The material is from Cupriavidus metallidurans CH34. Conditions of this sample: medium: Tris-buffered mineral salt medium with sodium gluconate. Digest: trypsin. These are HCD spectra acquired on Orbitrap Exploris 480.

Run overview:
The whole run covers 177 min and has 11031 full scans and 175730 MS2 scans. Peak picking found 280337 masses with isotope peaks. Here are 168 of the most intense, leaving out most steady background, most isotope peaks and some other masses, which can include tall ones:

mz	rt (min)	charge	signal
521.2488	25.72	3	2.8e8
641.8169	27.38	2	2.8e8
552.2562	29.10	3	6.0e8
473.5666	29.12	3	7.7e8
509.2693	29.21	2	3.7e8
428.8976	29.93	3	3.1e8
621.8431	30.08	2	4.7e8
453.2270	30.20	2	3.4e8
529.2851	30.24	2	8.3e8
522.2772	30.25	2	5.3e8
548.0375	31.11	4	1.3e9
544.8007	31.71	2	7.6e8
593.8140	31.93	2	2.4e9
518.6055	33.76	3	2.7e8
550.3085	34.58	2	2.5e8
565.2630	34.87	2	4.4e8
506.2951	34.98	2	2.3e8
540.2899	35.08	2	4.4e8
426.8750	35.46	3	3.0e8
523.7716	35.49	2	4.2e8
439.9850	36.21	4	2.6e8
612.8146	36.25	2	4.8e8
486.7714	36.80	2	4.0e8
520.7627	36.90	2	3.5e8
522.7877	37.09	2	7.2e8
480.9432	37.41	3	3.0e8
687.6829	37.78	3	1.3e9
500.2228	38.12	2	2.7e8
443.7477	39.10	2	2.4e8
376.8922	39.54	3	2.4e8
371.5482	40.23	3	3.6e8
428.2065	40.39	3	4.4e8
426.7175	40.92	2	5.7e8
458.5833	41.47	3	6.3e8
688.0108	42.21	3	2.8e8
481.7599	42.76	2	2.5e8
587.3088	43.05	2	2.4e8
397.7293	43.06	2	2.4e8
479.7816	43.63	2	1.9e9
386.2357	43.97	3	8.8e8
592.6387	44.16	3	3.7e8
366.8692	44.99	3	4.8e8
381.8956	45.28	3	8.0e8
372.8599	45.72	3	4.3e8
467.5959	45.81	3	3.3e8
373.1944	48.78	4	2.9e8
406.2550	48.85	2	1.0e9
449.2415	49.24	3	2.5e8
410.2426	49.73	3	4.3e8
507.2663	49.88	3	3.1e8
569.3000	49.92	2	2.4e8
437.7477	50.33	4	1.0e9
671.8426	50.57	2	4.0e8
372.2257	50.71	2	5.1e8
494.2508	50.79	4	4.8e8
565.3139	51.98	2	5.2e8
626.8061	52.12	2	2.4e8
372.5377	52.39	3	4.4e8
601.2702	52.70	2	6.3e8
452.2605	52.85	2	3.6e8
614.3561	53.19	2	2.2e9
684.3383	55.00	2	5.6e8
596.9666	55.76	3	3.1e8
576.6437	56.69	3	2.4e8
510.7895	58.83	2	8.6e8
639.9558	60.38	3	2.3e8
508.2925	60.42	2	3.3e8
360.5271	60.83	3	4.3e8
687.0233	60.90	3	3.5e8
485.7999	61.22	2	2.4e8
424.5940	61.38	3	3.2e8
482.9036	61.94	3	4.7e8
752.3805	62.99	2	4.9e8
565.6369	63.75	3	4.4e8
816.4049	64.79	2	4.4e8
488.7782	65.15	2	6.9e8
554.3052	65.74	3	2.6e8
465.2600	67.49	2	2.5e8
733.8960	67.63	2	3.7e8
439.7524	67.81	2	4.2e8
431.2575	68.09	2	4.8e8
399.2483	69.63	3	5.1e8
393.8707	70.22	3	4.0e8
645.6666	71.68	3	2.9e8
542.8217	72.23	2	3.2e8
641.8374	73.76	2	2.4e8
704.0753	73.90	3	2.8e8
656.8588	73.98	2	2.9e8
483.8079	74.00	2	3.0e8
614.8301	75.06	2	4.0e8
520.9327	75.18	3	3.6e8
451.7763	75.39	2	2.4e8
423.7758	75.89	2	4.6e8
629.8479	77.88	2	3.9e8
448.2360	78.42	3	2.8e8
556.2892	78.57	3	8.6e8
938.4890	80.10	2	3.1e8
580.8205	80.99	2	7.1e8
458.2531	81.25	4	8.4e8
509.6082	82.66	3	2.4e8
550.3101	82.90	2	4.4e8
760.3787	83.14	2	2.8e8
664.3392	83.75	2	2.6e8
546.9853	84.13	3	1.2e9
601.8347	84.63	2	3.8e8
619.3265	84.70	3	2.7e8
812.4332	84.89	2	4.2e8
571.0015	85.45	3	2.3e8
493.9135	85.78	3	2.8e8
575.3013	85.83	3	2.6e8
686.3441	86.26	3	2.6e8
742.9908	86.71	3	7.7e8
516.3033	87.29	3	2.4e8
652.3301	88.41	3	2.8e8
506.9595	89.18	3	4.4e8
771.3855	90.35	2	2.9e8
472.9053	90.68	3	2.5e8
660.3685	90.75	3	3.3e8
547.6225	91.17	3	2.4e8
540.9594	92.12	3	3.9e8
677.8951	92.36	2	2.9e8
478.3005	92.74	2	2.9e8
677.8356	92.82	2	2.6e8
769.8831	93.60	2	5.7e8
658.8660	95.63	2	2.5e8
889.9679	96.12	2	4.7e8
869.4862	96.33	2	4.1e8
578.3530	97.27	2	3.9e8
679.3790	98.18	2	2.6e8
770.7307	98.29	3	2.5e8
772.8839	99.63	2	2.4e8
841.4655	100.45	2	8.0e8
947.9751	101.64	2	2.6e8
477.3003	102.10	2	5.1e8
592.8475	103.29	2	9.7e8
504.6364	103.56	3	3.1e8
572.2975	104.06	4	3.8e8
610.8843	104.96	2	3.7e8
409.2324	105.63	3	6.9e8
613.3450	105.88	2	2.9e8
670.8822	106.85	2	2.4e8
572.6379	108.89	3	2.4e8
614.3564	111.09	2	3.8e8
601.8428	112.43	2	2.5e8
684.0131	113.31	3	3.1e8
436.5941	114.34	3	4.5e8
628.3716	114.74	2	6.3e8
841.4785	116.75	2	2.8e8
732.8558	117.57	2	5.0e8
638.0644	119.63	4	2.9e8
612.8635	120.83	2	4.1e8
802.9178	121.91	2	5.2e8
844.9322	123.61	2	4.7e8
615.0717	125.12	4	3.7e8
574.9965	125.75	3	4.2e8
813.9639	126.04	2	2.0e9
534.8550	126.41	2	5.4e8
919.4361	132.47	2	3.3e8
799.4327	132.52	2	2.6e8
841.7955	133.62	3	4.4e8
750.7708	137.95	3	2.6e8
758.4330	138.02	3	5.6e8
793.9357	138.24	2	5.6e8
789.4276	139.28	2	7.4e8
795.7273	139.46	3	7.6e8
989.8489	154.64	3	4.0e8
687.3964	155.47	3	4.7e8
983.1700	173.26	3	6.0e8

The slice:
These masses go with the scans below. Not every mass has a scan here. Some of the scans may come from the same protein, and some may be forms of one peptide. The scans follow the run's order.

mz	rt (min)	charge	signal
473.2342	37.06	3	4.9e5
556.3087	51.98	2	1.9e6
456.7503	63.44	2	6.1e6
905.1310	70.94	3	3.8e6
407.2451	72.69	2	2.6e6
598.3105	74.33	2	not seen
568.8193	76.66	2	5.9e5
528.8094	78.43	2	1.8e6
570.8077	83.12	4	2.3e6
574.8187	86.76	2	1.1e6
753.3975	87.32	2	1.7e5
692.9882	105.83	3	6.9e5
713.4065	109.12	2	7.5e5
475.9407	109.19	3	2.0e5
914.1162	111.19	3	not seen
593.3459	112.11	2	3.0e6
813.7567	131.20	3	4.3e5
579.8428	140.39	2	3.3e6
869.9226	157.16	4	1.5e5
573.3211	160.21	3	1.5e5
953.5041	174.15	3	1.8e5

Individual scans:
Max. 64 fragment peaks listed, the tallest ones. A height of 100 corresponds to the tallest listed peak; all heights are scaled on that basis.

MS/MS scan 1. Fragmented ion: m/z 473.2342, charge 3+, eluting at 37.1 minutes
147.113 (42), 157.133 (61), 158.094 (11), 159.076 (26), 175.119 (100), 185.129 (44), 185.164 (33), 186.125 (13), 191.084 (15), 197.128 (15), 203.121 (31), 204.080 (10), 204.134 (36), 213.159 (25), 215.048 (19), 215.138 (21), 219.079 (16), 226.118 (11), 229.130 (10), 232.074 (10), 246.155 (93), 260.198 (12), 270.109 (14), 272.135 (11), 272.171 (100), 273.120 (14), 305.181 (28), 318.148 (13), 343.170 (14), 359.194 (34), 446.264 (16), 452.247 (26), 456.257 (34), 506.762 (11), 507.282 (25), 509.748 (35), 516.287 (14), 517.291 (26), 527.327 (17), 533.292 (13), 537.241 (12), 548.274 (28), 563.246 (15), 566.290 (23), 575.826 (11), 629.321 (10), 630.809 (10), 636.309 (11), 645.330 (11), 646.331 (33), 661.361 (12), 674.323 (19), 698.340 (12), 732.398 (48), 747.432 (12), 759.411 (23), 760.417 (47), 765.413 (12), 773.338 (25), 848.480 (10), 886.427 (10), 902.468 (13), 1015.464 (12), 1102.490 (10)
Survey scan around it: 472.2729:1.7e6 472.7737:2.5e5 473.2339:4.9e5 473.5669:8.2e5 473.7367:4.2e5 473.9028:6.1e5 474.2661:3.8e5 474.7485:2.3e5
Top hit: AC(cam)GVQHDVVFTGK (confidence 90%)
Protein: Unassigned peptidase, M61 subfamily (Glycyl aminopeptidase) (Rmet_3188, Q1LIG6)
Fragment annotation: y1 at 147.113, y2-18 at 186.125, a2 at 204.080, y2 at 204.134, b2 at 232.074, y3 at 305.181, y4 at 452.247, y9-18^2+ at 506.762, y7 at 765.413, y8 at 902.468

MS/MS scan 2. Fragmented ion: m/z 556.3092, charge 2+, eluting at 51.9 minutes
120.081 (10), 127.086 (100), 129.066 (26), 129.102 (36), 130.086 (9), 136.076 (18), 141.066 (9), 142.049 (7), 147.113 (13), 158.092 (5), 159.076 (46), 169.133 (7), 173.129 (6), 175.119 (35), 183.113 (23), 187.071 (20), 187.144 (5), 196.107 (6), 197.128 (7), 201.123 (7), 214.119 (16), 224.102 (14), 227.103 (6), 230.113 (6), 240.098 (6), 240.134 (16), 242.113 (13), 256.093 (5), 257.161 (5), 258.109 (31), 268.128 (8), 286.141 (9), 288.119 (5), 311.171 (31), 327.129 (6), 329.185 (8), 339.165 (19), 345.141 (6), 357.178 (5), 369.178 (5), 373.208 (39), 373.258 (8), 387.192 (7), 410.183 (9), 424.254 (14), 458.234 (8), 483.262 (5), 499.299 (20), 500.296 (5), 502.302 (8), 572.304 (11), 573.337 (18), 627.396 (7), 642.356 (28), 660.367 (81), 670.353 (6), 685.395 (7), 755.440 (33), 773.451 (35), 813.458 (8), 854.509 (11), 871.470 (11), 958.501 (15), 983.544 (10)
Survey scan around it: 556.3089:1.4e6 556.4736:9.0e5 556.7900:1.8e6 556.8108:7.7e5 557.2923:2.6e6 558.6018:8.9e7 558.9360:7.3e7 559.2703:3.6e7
Top hit: QLDAELGPLR (confidence 45%); something unlisted (confidence 55%)
Protein: Exonuclease dsDNA SbcC, ATP-dependent, C subunit (sbcC, Q1LH40), if the peptide is right
Fragment annotation: y1-17 at 158.092, y1 at 175.119, a3 at 329.185, b3-18 at 339.165, b3 at 357.178, b6 at 670.353, y7 at 755.440, y9 at 983.544

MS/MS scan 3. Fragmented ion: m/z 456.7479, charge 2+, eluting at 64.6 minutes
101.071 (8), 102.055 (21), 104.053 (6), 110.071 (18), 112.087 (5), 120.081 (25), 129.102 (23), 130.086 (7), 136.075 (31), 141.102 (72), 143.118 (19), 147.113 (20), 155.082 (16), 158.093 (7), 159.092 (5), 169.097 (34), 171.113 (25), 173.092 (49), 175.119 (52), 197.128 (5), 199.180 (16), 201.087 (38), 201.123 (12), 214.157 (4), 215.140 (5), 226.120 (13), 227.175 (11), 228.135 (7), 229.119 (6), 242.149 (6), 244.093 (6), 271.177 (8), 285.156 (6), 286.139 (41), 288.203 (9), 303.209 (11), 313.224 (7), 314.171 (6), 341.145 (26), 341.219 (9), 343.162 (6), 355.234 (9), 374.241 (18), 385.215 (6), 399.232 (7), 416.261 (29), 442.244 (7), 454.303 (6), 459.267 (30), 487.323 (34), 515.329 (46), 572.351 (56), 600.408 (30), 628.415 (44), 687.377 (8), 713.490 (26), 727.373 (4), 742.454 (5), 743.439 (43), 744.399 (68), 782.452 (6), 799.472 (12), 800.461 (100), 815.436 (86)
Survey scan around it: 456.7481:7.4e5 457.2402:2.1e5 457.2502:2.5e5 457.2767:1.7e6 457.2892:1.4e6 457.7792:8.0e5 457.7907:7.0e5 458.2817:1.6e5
Top hit: no peptide assigned
A peptide near this m/z would explain some peaks: AEIILAGVK, 2+, precursor 457.29. Ions: y1 at 147.113, b2 at 201.087, b3 at 314.171, y4 at 374.241, y5 at 487.323, y6 at 600.408, y7 at 713.490

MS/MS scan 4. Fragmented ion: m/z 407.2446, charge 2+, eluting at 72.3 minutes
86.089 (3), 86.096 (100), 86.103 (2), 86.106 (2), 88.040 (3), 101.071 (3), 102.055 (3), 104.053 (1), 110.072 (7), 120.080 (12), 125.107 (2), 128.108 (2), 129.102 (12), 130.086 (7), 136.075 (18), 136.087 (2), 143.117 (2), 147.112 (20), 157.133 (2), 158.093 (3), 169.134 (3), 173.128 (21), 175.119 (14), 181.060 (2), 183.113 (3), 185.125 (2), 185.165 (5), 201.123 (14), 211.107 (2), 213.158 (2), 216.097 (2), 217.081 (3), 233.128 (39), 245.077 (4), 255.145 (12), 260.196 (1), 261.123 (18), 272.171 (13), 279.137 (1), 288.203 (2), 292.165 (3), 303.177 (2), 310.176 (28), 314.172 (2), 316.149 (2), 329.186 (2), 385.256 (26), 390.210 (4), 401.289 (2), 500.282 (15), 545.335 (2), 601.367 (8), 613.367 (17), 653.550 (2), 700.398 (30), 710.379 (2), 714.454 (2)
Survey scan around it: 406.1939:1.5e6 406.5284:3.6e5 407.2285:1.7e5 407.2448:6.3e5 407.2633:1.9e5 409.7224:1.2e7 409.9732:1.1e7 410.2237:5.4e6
Top hit: LSLDIPR (confidence 99%)
Protein: Alcohol dehydrogenase, zinc-containing (Rmet_0545, Q1LQZ5)
Fragment annotation: L/I immonium at 86.096, D immonium at 88.040, y1-17 at 158.093, a2 at 173.128, y1 at 175.119, b2-18 at 183.113, b2 at 201.123, y2-17 at 255.145, y2 at 272.171, int(SLD) at 316.149, y3 at 385.256, y4 at 500.282, y5 at 613.367, y6 at 700.398

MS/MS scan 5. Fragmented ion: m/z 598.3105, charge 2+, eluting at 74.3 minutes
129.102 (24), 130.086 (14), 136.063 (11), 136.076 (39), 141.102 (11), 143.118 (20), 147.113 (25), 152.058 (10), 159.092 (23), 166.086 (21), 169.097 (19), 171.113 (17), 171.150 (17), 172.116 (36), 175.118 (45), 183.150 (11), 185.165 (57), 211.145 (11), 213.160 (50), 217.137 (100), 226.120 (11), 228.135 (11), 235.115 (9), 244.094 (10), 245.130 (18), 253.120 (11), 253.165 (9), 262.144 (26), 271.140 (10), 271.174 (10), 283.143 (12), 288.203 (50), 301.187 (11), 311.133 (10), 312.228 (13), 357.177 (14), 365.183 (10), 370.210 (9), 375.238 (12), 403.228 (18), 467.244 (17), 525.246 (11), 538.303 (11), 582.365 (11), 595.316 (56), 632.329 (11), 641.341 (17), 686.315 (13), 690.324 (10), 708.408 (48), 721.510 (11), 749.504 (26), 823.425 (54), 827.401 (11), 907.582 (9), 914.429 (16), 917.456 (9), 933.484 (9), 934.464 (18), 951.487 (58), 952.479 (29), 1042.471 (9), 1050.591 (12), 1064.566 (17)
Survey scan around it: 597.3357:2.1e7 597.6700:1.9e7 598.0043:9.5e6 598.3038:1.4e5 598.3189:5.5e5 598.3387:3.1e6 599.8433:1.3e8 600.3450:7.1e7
Top hit: MLQDLGYISR (confidence 99%)
Protein: Transcriptional regulator, GntR family (Rmet_4416, Q1LEZ5)
Fragment annotation: Y immonium at 136.076, y1 at 175.118, a2 at 217.137, b2 at 245.130, int(LQD) at 357.177, y3 at 375.238, y8-18^2+ at 467.244, y4 at 538.303, y5 at 595.316, y6 at 708.408, y7 at 823.425, y8-18 at 933.484, b8 at 934.464, y8 at 951.487, y9 at 1064.566

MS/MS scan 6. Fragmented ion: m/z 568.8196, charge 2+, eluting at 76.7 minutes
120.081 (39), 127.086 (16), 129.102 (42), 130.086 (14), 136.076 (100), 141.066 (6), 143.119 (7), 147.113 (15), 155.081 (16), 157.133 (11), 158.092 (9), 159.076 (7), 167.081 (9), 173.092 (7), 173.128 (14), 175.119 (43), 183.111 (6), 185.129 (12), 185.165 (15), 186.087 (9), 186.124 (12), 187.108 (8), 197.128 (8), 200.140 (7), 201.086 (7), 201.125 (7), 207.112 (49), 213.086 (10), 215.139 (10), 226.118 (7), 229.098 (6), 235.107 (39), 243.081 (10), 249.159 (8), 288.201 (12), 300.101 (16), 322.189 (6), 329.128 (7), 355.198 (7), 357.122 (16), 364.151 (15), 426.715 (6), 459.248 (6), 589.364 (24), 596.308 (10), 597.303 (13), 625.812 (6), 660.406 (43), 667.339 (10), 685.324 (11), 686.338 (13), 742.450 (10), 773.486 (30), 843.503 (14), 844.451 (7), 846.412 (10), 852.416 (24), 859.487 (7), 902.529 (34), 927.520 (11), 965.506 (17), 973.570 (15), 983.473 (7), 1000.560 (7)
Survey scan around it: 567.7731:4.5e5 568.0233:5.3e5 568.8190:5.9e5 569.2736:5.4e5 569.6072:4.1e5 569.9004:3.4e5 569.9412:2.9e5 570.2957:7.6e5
Top hit: YAELASTLIR (confidence 99%)
Protein: Transcriptional regulator, GntR family (Rmet_4416, Q1LEZ5)
Fragment annotation: Y immonium at 136.076, int(AS-18) at 141.066, int(LA-28) at 157.133, y1-17 at 158.092, int(AS) at 159.076, int(AE-28) at 173.092, y1 at 175.119, int(LA) at 185.129, int(TL-18) at 197.128, int(AE) at 201.086, a2 at 207.112, int(TL) at 215.139, b2 at 235.107, y2 at 288.201, y6-17^2+ at 322.189, b3 at 364.151, y5 at 589.364, y6 at 660.406, y7 at 773.486, y8 at 902.529, y9 at 973.570

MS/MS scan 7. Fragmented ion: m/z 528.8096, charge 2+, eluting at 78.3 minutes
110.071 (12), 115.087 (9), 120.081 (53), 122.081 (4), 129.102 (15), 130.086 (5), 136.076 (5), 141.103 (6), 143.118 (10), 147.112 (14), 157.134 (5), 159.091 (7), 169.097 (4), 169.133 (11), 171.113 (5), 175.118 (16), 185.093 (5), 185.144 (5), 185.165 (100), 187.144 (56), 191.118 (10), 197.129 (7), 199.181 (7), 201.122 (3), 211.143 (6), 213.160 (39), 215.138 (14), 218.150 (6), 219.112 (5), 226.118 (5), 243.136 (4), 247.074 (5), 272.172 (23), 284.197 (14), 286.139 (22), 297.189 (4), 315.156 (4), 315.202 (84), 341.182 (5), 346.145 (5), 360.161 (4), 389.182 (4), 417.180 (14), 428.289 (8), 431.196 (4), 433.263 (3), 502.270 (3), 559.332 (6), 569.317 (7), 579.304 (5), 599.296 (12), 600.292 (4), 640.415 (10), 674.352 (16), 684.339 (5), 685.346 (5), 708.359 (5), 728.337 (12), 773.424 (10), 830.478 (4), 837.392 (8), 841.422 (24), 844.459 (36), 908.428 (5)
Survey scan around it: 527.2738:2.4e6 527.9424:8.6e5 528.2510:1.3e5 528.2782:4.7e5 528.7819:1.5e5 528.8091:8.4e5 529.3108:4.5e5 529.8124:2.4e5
Top hit: VIAVDMLPAK (confidence 99%)
Protein: Alcohol dehydrogenase, zinc-containing (Rmet_0545, Q1LQZ5)
Fragment annotation: y1-18 at 129.102, y1-17 at 130.086, int(PA-28) at 141.103, int(AV-28) at 143.118, y1 at 147.112, int(PA) at 169.097, int(AV) at 171.113, a2 at 185.165, y2-17 at 201.122, int(LP) at 211.143, b2 at 213.160, y2 at 218.150, int(DM) at 247.074, b3 at 284.197, int(AVD) at 286.139, y3 at 315.202, int(VDM) at 346.145, int(DML) at 360.161, int(AVDM) at 417.180, y4 at 428.289, y5 at 559.332, y6 at 674.352, y7 at 773.424, y8 at 844.459

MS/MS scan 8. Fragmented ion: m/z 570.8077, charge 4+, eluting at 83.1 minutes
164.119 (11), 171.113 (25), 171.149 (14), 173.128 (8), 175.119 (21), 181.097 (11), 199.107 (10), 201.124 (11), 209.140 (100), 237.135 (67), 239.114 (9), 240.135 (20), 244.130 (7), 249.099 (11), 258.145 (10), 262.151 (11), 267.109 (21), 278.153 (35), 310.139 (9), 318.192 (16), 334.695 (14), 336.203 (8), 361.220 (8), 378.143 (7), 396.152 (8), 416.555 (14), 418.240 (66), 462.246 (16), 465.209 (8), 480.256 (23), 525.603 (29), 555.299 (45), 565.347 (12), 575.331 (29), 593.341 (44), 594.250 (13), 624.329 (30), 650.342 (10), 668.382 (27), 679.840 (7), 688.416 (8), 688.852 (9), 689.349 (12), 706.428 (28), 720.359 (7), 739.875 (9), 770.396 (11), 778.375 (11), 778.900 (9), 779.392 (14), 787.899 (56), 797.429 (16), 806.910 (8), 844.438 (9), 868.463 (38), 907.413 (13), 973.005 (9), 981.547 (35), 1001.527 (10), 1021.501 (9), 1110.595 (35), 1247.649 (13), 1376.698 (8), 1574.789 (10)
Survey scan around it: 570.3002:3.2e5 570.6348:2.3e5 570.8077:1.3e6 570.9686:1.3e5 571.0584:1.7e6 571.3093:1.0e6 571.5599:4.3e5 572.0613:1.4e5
Top hit: HVVGSLLPTEHELAELHGVSR (confidence 99%)
Protein: Transcriptional regulator, GntR family (Rmet_4416, Q1LEZ5)
Fragment annotation: int(PT-28) at 171.113, int(SL-28) at 173.128, y1 at 175.119, int(PT-18) at 181.097, int(PT) at 199.107, int(SL) at 201.124, a2 at 209.140, b2 at 237.135, int(EH-28) at 239.114, int(GSL-18) at 240.135, int(VGS) at 244.130, int(EH-18) at 249.099, int(GSL) at 258.145, y2 at 262.151, int(EH) at 267.109, y5^2+ at 278.153, b3-18 at 318.192, y6^2+ at 334.695, b3 at 336.203, y3 at 361.220, int(EHE-18) at 378.143, int(EHE) at 396.152, y11^3+ at 416.555, y4 at 418.240, b5-18 at 462.246, int(PTEH) at 465.209, b5 at 480.256, y14^3+ at 525.603, y5 at 555.299, a6 at 565.347, b6-18 at 575.331, b6 at 593.341, int(PTEHE) at 594.250, y11^2+ at 624.329, b12^2+ at 650.342, y6 at 668.382, y12-18^2+ at 679.840, b7-18 at 688.416, y12^2+ at 688.852, y12^2+ isotope at 689.349, b7 at 706.428, y14-18^2+ at 778.900, y14-17^2+ at 779.392, y14^2+ at 787.899, y7 at 797.429, y15^2+ at 844.438, y8 at 868.463, y18^2+ at 973.005, y9 at 981.547, y10 at 1110.595, y11 at 1247.649, y12 at 1376.698, y14 at 1574.789

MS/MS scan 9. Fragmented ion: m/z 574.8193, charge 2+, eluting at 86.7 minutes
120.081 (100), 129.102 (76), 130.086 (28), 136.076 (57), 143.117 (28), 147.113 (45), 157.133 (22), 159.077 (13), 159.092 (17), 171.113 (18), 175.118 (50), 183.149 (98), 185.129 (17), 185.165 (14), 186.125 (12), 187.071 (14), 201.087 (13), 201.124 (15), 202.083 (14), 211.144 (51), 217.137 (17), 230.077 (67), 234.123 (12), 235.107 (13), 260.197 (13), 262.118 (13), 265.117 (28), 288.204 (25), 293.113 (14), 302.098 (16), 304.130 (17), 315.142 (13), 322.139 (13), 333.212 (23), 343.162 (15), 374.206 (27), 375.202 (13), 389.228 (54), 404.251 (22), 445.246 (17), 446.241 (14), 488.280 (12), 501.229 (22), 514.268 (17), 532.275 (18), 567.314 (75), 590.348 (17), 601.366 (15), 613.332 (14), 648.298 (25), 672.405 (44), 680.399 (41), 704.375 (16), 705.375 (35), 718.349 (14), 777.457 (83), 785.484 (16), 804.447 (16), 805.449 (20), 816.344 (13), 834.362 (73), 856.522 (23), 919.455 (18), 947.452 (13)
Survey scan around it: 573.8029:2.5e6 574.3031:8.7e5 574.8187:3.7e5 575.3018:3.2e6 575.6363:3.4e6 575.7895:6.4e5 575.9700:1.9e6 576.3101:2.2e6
Top hit: EYAIAIAEIR (confidence 99%)
Protein: Transcriptional regulator, GntR family (Rmet_4416, Q1LEZ5)
Fragment annotation: Y immonium at 136.076, y1 at 175.118, a2 at 265.117, y2 at 288.204, b2 at 293.113, y4 at 488.280, y5 at 601.366, y6 at 672.405, y7 at 785.484, y8 at 856.522
Looks chimeric with: KAGEDFEGIPIYASVK, 3+, precursor 575.30. Ions: y1 at 147.113, y3 at 333.212, y4 at 404.251, b5 at 501.229, y5 at 567.314, b6 at 648.298, y6 at 680.399, b8 at 834.362

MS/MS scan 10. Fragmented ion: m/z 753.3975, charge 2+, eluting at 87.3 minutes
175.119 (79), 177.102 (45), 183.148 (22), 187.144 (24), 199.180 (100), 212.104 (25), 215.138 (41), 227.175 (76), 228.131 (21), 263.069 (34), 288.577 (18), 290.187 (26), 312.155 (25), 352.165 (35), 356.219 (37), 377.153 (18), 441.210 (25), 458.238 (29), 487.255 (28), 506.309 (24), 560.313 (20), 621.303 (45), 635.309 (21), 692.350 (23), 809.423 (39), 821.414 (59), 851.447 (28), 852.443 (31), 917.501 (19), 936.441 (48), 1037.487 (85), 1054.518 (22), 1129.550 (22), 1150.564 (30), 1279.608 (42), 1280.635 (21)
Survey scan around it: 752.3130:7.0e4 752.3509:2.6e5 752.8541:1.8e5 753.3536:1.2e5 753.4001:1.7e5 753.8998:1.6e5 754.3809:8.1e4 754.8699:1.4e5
Top hit: ILEITDTVYPADR (confidence 99%)
Protein: Transcriptional regulator, GntR family (Rmet_4416, Q1LEZ5)
Fragment annotation: y1 at 175.119, int(IT-28) at 187.144, a2 at 199.180, int(IT) at 215.138, b2 at 227.175, b3 at 356.219, y4-17 at 441.210, y4 at 458.238, y5 at 621.303, y7 at 821.414, y8 at 936.441, y9 at 1037.487, y10 at 1150.564, y11 at 1279.608

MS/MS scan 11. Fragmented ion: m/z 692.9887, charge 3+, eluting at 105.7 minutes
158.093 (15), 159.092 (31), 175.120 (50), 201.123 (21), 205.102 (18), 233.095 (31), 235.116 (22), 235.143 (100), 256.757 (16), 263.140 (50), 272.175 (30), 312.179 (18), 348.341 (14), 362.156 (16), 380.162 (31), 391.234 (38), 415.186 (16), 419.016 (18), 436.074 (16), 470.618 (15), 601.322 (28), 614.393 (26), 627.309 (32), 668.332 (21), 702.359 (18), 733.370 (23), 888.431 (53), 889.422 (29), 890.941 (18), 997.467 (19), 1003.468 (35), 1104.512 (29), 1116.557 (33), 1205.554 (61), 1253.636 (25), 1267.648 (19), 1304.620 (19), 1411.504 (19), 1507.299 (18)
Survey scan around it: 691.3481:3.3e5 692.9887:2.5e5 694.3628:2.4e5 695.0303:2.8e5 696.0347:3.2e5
Top hit: YVFMTMVTTDGYGGLEHR (confidence 90%)
Protein: Unassigned peptidase, M61 subfamily (Glycyl aminopeptidase) (Rmet_3188, Q1LIG6)
Fragment annotation: y1-17 at 158.093, y1 at 175.120, a2 at 235.143, b2 at 263.140, y2 at 312.179, y8 at 888.431, y9 at 1003.468, y10 at 1104.512, y11 at 1205.554, y12 at 1304.620

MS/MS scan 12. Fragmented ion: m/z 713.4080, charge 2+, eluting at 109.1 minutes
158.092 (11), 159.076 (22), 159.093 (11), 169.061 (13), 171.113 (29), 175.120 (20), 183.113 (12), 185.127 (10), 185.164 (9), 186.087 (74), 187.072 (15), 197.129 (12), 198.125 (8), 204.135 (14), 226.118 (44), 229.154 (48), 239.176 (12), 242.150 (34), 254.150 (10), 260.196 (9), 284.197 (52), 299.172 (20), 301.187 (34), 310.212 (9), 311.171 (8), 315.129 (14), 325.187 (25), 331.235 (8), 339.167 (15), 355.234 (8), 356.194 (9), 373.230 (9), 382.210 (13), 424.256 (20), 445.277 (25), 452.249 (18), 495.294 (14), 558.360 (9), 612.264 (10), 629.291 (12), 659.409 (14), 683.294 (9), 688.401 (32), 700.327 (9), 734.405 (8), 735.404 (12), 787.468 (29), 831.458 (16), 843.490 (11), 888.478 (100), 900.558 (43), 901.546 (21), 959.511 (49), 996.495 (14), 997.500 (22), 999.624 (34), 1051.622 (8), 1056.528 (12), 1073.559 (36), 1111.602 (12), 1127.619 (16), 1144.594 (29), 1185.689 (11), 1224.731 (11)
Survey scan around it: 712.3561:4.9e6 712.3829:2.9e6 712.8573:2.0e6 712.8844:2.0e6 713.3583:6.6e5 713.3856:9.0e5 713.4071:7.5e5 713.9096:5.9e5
Top hit: NSPQVLVSALIER (confidence 85%); something unlisted (confidence 15%)
Protein: Transcriptional regulator, GntR family (Rmet_4416, Q1LEZ5)
Fragment annotation: y1-17 at 158.092, y1 at 175.120, y6 at 688.401, y7 at 787.468, y8 at 900.558, y9 at 999.624, y11 at 1224.731

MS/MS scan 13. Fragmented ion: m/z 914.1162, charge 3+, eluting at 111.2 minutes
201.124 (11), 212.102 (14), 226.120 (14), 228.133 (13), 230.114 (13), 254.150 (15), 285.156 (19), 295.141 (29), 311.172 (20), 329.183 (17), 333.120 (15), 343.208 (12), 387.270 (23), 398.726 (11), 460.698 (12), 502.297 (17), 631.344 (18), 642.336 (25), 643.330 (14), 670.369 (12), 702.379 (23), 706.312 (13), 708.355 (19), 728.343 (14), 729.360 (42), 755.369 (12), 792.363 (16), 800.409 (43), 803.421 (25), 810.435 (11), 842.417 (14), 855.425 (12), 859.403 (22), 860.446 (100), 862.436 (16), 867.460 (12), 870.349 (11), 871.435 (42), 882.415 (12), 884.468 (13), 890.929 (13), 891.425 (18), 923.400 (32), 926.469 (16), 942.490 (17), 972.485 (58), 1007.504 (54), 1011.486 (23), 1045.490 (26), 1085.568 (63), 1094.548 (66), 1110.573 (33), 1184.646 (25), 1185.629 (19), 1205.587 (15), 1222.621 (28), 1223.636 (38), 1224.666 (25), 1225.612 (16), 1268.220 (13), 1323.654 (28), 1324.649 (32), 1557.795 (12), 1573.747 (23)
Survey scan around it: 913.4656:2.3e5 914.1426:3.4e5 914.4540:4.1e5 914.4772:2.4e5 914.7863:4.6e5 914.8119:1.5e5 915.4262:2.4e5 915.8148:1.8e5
Top hit: AVGTIVESANPGASYTQSFGTAEDLVR (confidence 99%)
Protein: Transcriptional regulator, GntR family (Rmet_4416, Q1LEZ5)
Fragment annotation: int(GTA-18) at 212.102, int(PGA) at 226.120, b3 at 228.133, int(GTA) at 230.114, b4-18 at 311.172, b4 at 329.183, y3 at 387.270, y4 at 502.297, y5 at 631.344, b7 at 670.369, y6 at 702.379, y7 at 803.421, b9-18 at 810.435, y16-18^2+ at 842.417, y8 at 860.446, y17-18^2+ at 890.929, y17-17^2+ at 891.425, b10 at 942.490, y9 at 1007.504, y10 at 1094.548, y11-17 at 1205.587, y11 at 1222.621, y12 at 1323.654, y12 isotope at 1324.649, y14 at 1573.747
Looks chimeric with: AGVKPDQVSEVIM(ox)GQVLTAASGQNPAR, 3+, precursor 913.81. Ions: y3 at 343.208, y7 at 729.360, y9 at 871.435, y10 at 972.485, y11 at 1085.568, b11 at 1110.573

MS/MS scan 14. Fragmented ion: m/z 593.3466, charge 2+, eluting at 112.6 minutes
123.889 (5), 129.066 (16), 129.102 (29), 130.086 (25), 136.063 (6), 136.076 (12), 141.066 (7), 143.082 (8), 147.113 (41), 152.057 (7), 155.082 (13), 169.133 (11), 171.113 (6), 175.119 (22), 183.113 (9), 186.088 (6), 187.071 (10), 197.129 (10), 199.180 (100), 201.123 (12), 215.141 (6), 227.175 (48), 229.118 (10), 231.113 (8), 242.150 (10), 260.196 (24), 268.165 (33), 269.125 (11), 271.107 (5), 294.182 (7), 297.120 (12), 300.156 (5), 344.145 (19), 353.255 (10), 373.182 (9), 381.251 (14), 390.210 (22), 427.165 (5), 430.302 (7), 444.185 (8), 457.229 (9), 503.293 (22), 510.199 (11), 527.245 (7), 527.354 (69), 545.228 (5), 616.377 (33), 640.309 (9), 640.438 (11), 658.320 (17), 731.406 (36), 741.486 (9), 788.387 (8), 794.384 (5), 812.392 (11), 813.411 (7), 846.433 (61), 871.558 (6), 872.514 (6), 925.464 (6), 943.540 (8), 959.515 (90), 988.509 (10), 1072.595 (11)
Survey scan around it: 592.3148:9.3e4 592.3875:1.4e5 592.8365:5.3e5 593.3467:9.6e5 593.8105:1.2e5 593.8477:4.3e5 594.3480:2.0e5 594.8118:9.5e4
Top hit: LLLDDLISQR (confidence 99%)
Protein: Alcohol dehydrogenase, zinc-containing (Rmet_0545, Q1LQZ5)
Fragment annotation: y1 at 175.119, int(IS-18) at 183.113, a2 at 199.180, int(IS) at 201.123, b2 at 227.175, int(LD) at 229.118, int(LDD) at 344.145, y3-17 at 373.182, y3 at 390.210, int(LLDD) at 457.229, y4 at 503.293, y5 at 616.377, y6 at 731.406, y7 at 846.433, y8 at 959.515, y9 at 1072.595

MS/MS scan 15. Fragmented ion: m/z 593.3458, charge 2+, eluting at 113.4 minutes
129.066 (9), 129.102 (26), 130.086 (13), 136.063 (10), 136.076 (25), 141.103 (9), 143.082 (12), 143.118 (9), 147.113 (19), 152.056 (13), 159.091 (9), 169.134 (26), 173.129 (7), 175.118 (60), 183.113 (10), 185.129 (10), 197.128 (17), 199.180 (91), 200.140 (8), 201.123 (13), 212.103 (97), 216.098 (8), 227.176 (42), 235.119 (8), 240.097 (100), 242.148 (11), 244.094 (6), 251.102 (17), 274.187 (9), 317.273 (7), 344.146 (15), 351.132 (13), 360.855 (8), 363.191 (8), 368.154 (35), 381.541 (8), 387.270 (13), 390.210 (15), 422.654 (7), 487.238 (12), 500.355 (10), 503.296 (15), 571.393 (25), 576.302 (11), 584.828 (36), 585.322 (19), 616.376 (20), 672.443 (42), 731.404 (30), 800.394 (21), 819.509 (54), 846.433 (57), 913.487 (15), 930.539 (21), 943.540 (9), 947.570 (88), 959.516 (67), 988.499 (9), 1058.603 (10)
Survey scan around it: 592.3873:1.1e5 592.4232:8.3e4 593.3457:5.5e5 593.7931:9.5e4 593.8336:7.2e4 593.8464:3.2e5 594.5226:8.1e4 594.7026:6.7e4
Same precursor as scan 14. Shared peaks include that scan's b2, y1, y3, y4, y5, y6, y7 and y8.
Top hit: LLLDDLISQR (confidence 99%)
Protein: Alcohol dehydrogenase, zinc-containing (Rmet_0545, Q1LQZ5)
Fragment annotation: y1 at 175.118, a2 at 199.180, b2 at 227.176, int(LDD) at 344.146, y3 at 390.210, y4 at 503.296, parent-17^2+ at 584.828, y5 at 616.376, y6 at 731.404, y7 at 846.433, y8 at 959.516

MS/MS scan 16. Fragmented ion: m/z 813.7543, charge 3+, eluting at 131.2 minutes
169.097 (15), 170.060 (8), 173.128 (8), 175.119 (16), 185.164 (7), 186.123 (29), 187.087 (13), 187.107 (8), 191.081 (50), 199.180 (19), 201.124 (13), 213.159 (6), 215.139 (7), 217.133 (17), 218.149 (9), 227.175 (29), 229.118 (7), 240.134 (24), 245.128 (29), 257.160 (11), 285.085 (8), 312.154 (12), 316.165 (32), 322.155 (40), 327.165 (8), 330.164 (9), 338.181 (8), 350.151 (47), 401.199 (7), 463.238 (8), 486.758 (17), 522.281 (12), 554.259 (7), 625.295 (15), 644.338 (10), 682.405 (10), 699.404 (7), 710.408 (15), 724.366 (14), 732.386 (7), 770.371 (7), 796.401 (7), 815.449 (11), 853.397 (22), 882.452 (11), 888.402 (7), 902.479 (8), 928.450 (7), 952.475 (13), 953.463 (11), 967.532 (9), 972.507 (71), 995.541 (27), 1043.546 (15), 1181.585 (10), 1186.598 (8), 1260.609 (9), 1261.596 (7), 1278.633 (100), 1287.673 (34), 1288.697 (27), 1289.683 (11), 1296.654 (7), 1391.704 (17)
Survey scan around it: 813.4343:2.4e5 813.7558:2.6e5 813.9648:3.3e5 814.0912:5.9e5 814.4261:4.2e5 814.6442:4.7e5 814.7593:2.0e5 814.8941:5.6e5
Top hit: unassigned

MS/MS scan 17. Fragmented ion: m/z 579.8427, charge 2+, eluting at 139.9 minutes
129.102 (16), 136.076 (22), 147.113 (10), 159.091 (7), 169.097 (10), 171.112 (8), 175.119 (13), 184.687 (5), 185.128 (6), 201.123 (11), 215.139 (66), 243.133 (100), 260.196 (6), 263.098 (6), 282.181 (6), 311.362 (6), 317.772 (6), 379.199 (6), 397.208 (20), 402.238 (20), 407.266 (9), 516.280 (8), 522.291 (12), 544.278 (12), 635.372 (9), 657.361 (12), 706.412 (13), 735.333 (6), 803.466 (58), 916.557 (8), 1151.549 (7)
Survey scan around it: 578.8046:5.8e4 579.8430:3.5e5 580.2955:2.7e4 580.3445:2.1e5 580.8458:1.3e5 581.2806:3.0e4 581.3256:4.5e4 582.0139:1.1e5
Top hit: IELPALDFLK (confidence 99%)
Protein: Alcohol dehydrogenase, zinc-containing (Rmet_0545, Q1LQZ5)
Fragment annotation: y1-18 at 129.102, y1 at 147.113, int(PA) at 169.097, int(AL) at 185.128, a2 at 215.139, b2 at 243.133, y2 at 260.196, int(LPA) at 282.181, int(PALD) at 397.208, y7^2+ at 402.238, y3 at 407.266, y4 at 522.291, int(PALDF) at 544.278, y5 at 635.372, int(PALDFL) at 657.361, y6 at 706.412, y7 at 803.466, y8 at 916.557

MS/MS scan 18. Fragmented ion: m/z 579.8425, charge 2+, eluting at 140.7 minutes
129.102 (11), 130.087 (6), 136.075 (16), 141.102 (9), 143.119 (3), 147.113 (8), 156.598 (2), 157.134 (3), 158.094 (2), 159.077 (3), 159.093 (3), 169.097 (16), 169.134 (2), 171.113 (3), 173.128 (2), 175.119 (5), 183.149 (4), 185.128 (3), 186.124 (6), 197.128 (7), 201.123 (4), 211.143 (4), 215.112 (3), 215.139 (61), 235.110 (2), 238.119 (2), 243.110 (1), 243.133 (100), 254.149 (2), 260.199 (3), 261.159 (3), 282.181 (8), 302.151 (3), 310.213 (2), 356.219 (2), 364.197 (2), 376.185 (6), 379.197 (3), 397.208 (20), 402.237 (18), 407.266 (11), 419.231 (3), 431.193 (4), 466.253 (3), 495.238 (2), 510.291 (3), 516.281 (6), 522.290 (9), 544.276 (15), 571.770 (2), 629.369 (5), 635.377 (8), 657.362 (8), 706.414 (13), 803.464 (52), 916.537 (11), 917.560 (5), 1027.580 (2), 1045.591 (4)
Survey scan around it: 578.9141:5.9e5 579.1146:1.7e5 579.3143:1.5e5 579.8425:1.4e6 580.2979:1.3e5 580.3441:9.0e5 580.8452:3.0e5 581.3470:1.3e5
The same precursor as scan 17. The peaks in common include scan 17's y1, y2, y3, y4, y5, y6, y7 and y7^2+.
Top hit: IELPALDFLK (confidence 99%)
Protein: Alcohol dehydrogenase, zinc-containing (Rmet_0545, Q1LQZ5)
Fragment annotation: y1-18 at 129.102, y1-17 at 130.087, int(PA-28) at 141.102, y1 at 147.113, int(AL-28) at 157.134, int(PA) at 169.097, int(LP-28) at 183.149, int(AL) at 185.128, int(LP) at 211.143, a2 at 215.139, b2 at 243.133, y2 at 260.199, int(FL) at 261.159, int(LPA) at 282.181, b3 at 356.219, int(LDF) at 376.185, int(PALD) at 397.208, y7^2+ at 402.237, y3 at 407.266, y4 at 522.290, int(PALDF) at 544.276, y5 at 635.377, int(PALDFL) at 657.362, y6 at 706.414, y7 at 803.464, y9-18 at 1027.580, y9 at 1045.591

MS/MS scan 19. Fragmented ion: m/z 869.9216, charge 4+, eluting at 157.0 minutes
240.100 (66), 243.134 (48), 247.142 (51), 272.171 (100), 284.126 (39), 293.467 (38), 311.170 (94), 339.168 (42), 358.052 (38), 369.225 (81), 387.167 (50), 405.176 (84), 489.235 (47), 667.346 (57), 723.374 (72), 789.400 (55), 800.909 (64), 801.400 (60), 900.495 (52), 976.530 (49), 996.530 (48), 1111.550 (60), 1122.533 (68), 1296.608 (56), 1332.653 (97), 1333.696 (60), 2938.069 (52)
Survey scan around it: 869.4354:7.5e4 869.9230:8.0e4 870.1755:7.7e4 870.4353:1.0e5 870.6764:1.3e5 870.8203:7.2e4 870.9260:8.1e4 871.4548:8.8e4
Top hit: unassigned

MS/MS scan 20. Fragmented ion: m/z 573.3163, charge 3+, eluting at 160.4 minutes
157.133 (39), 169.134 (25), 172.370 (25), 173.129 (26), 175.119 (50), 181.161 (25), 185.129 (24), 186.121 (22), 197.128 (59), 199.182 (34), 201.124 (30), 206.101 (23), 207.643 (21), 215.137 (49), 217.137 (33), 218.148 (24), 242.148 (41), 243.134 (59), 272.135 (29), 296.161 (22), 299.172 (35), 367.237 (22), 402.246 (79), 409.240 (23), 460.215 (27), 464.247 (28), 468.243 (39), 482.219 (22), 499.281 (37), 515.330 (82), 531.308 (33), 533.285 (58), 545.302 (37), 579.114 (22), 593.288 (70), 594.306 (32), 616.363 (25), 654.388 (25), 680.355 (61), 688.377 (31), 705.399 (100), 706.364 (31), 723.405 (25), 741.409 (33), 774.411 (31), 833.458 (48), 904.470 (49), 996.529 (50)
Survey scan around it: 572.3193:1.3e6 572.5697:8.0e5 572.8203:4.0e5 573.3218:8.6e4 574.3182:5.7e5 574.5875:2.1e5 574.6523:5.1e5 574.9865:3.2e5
Top hit: not identified

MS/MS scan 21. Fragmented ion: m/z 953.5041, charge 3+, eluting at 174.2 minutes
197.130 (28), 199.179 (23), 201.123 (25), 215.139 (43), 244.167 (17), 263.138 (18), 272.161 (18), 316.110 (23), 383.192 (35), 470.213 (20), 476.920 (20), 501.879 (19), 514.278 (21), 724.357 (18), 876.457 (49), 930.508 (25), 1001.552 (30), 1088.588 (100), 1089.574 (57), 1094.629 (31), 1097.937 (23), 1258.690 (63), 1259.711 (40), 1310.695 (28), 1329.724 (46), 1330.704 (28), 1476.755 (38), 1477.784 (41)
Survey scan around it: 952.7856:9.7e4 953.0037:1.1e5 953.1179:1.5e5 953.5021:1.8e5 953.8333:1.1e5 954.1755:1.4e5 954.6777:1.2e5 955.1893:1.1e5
Top hit: no peptide assigned

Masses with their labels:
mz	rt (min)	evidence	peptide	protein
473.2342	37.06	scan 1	AC(cam)GVQHDVVFTGK	Unassigned peptidase, M61 subfamily (Glycyl aminopeptidase) (Q1LIG6)
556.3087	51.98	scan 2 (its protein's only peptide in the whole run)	QLDAELGPLR (only a guess)	sbcC, if the peptide is right (rests on one peptide)
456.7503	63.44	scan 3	unknown	-
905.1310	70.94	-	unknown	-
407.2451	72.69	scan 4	LSLDIPR	Alcohol dehydrogenase, zinc-containing (Q1LQZ5)
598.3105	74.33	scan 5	MLQDLGYISR	Transcriptional regulator, GntR family (Q1LEZ5)
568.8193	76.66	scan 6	YAELASTLIR	Transcriptional regulator, GntR family (Q1LEZ5)
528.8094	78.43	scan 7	VIAVDMLPAK	Alcohol dehydrogenase, zinc-containing (Q1LQZ5)
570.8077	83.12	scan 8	HVVGSLLPTEHELAELHGVSR	Transcriptional regulator, GntR family (Q1LEZ5)
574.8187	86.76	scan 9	EYAIAIAEIR	Transcriptional regulator, GntR family (Q1LEZ5)
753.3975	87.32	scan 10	ILEITDTVYPADR	Transcriptional regulator, GntR family (Q1LEZ5)
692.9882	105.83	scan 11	YVFMTMVTTDGYGGLEHR	Unassigned peptidase, M61 subfamily (Glycyl aminopeptidase) (Q1LIG6)
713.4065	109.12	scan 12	NSPQVLVSALIER	Transcriptional regulator, GntR family (Q1LEZ5)
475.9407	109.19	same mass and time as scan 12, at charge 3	NSPQVLVSALIER	Transcriptional regulator, GntR family (Q1LEZ5)
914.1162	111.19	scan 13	AVGTIVESANPGASYTQSFGTAEDLVR	Transcriptional regulator, GntR family (Q1LEZ5)
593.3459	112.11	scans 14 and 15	LLLDDLISQR	Alcohol dehydrogenase, zinc-containing (Q1LQZ5)
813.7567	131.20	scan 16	unknown	-
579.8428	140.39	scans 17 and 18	IELPALDFLK	Alcohol dehydrogenase, zinc-containing (Q1LQZ5)
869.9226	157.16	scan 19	unknown	-
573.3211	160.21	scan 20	unknown	-
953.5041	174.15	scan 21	unknown	-

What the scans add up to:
- Scans 1 and 11: 2 peptides of Unassigned peptidase, M61 subfamily (Glycyl aminopeptidase) (Rmet_3188, Q1LIG6). These scans cover residues 192-204 and 244-261 of its 604 residues.
- Scans 4, 7, 14, 15, 17 and 18: 4 peptides of Alcohol dehydrogenase, zinc-containing (Rmet_0545, Q1LQZ5). These scans cover residues 207-216, 286-295, 309-315 and 325-334 of its 365 residues.
- Scans 5, 6, 8, 9, 10, 12 and 13: 7 peptides of Transcriptional regulator, GntR family (Rmet_4416, Q1LEZ5). These scans cover residues 18-27, 34-54, 63-72, 75-101, 171-193 and 231-243 of its 258 residues.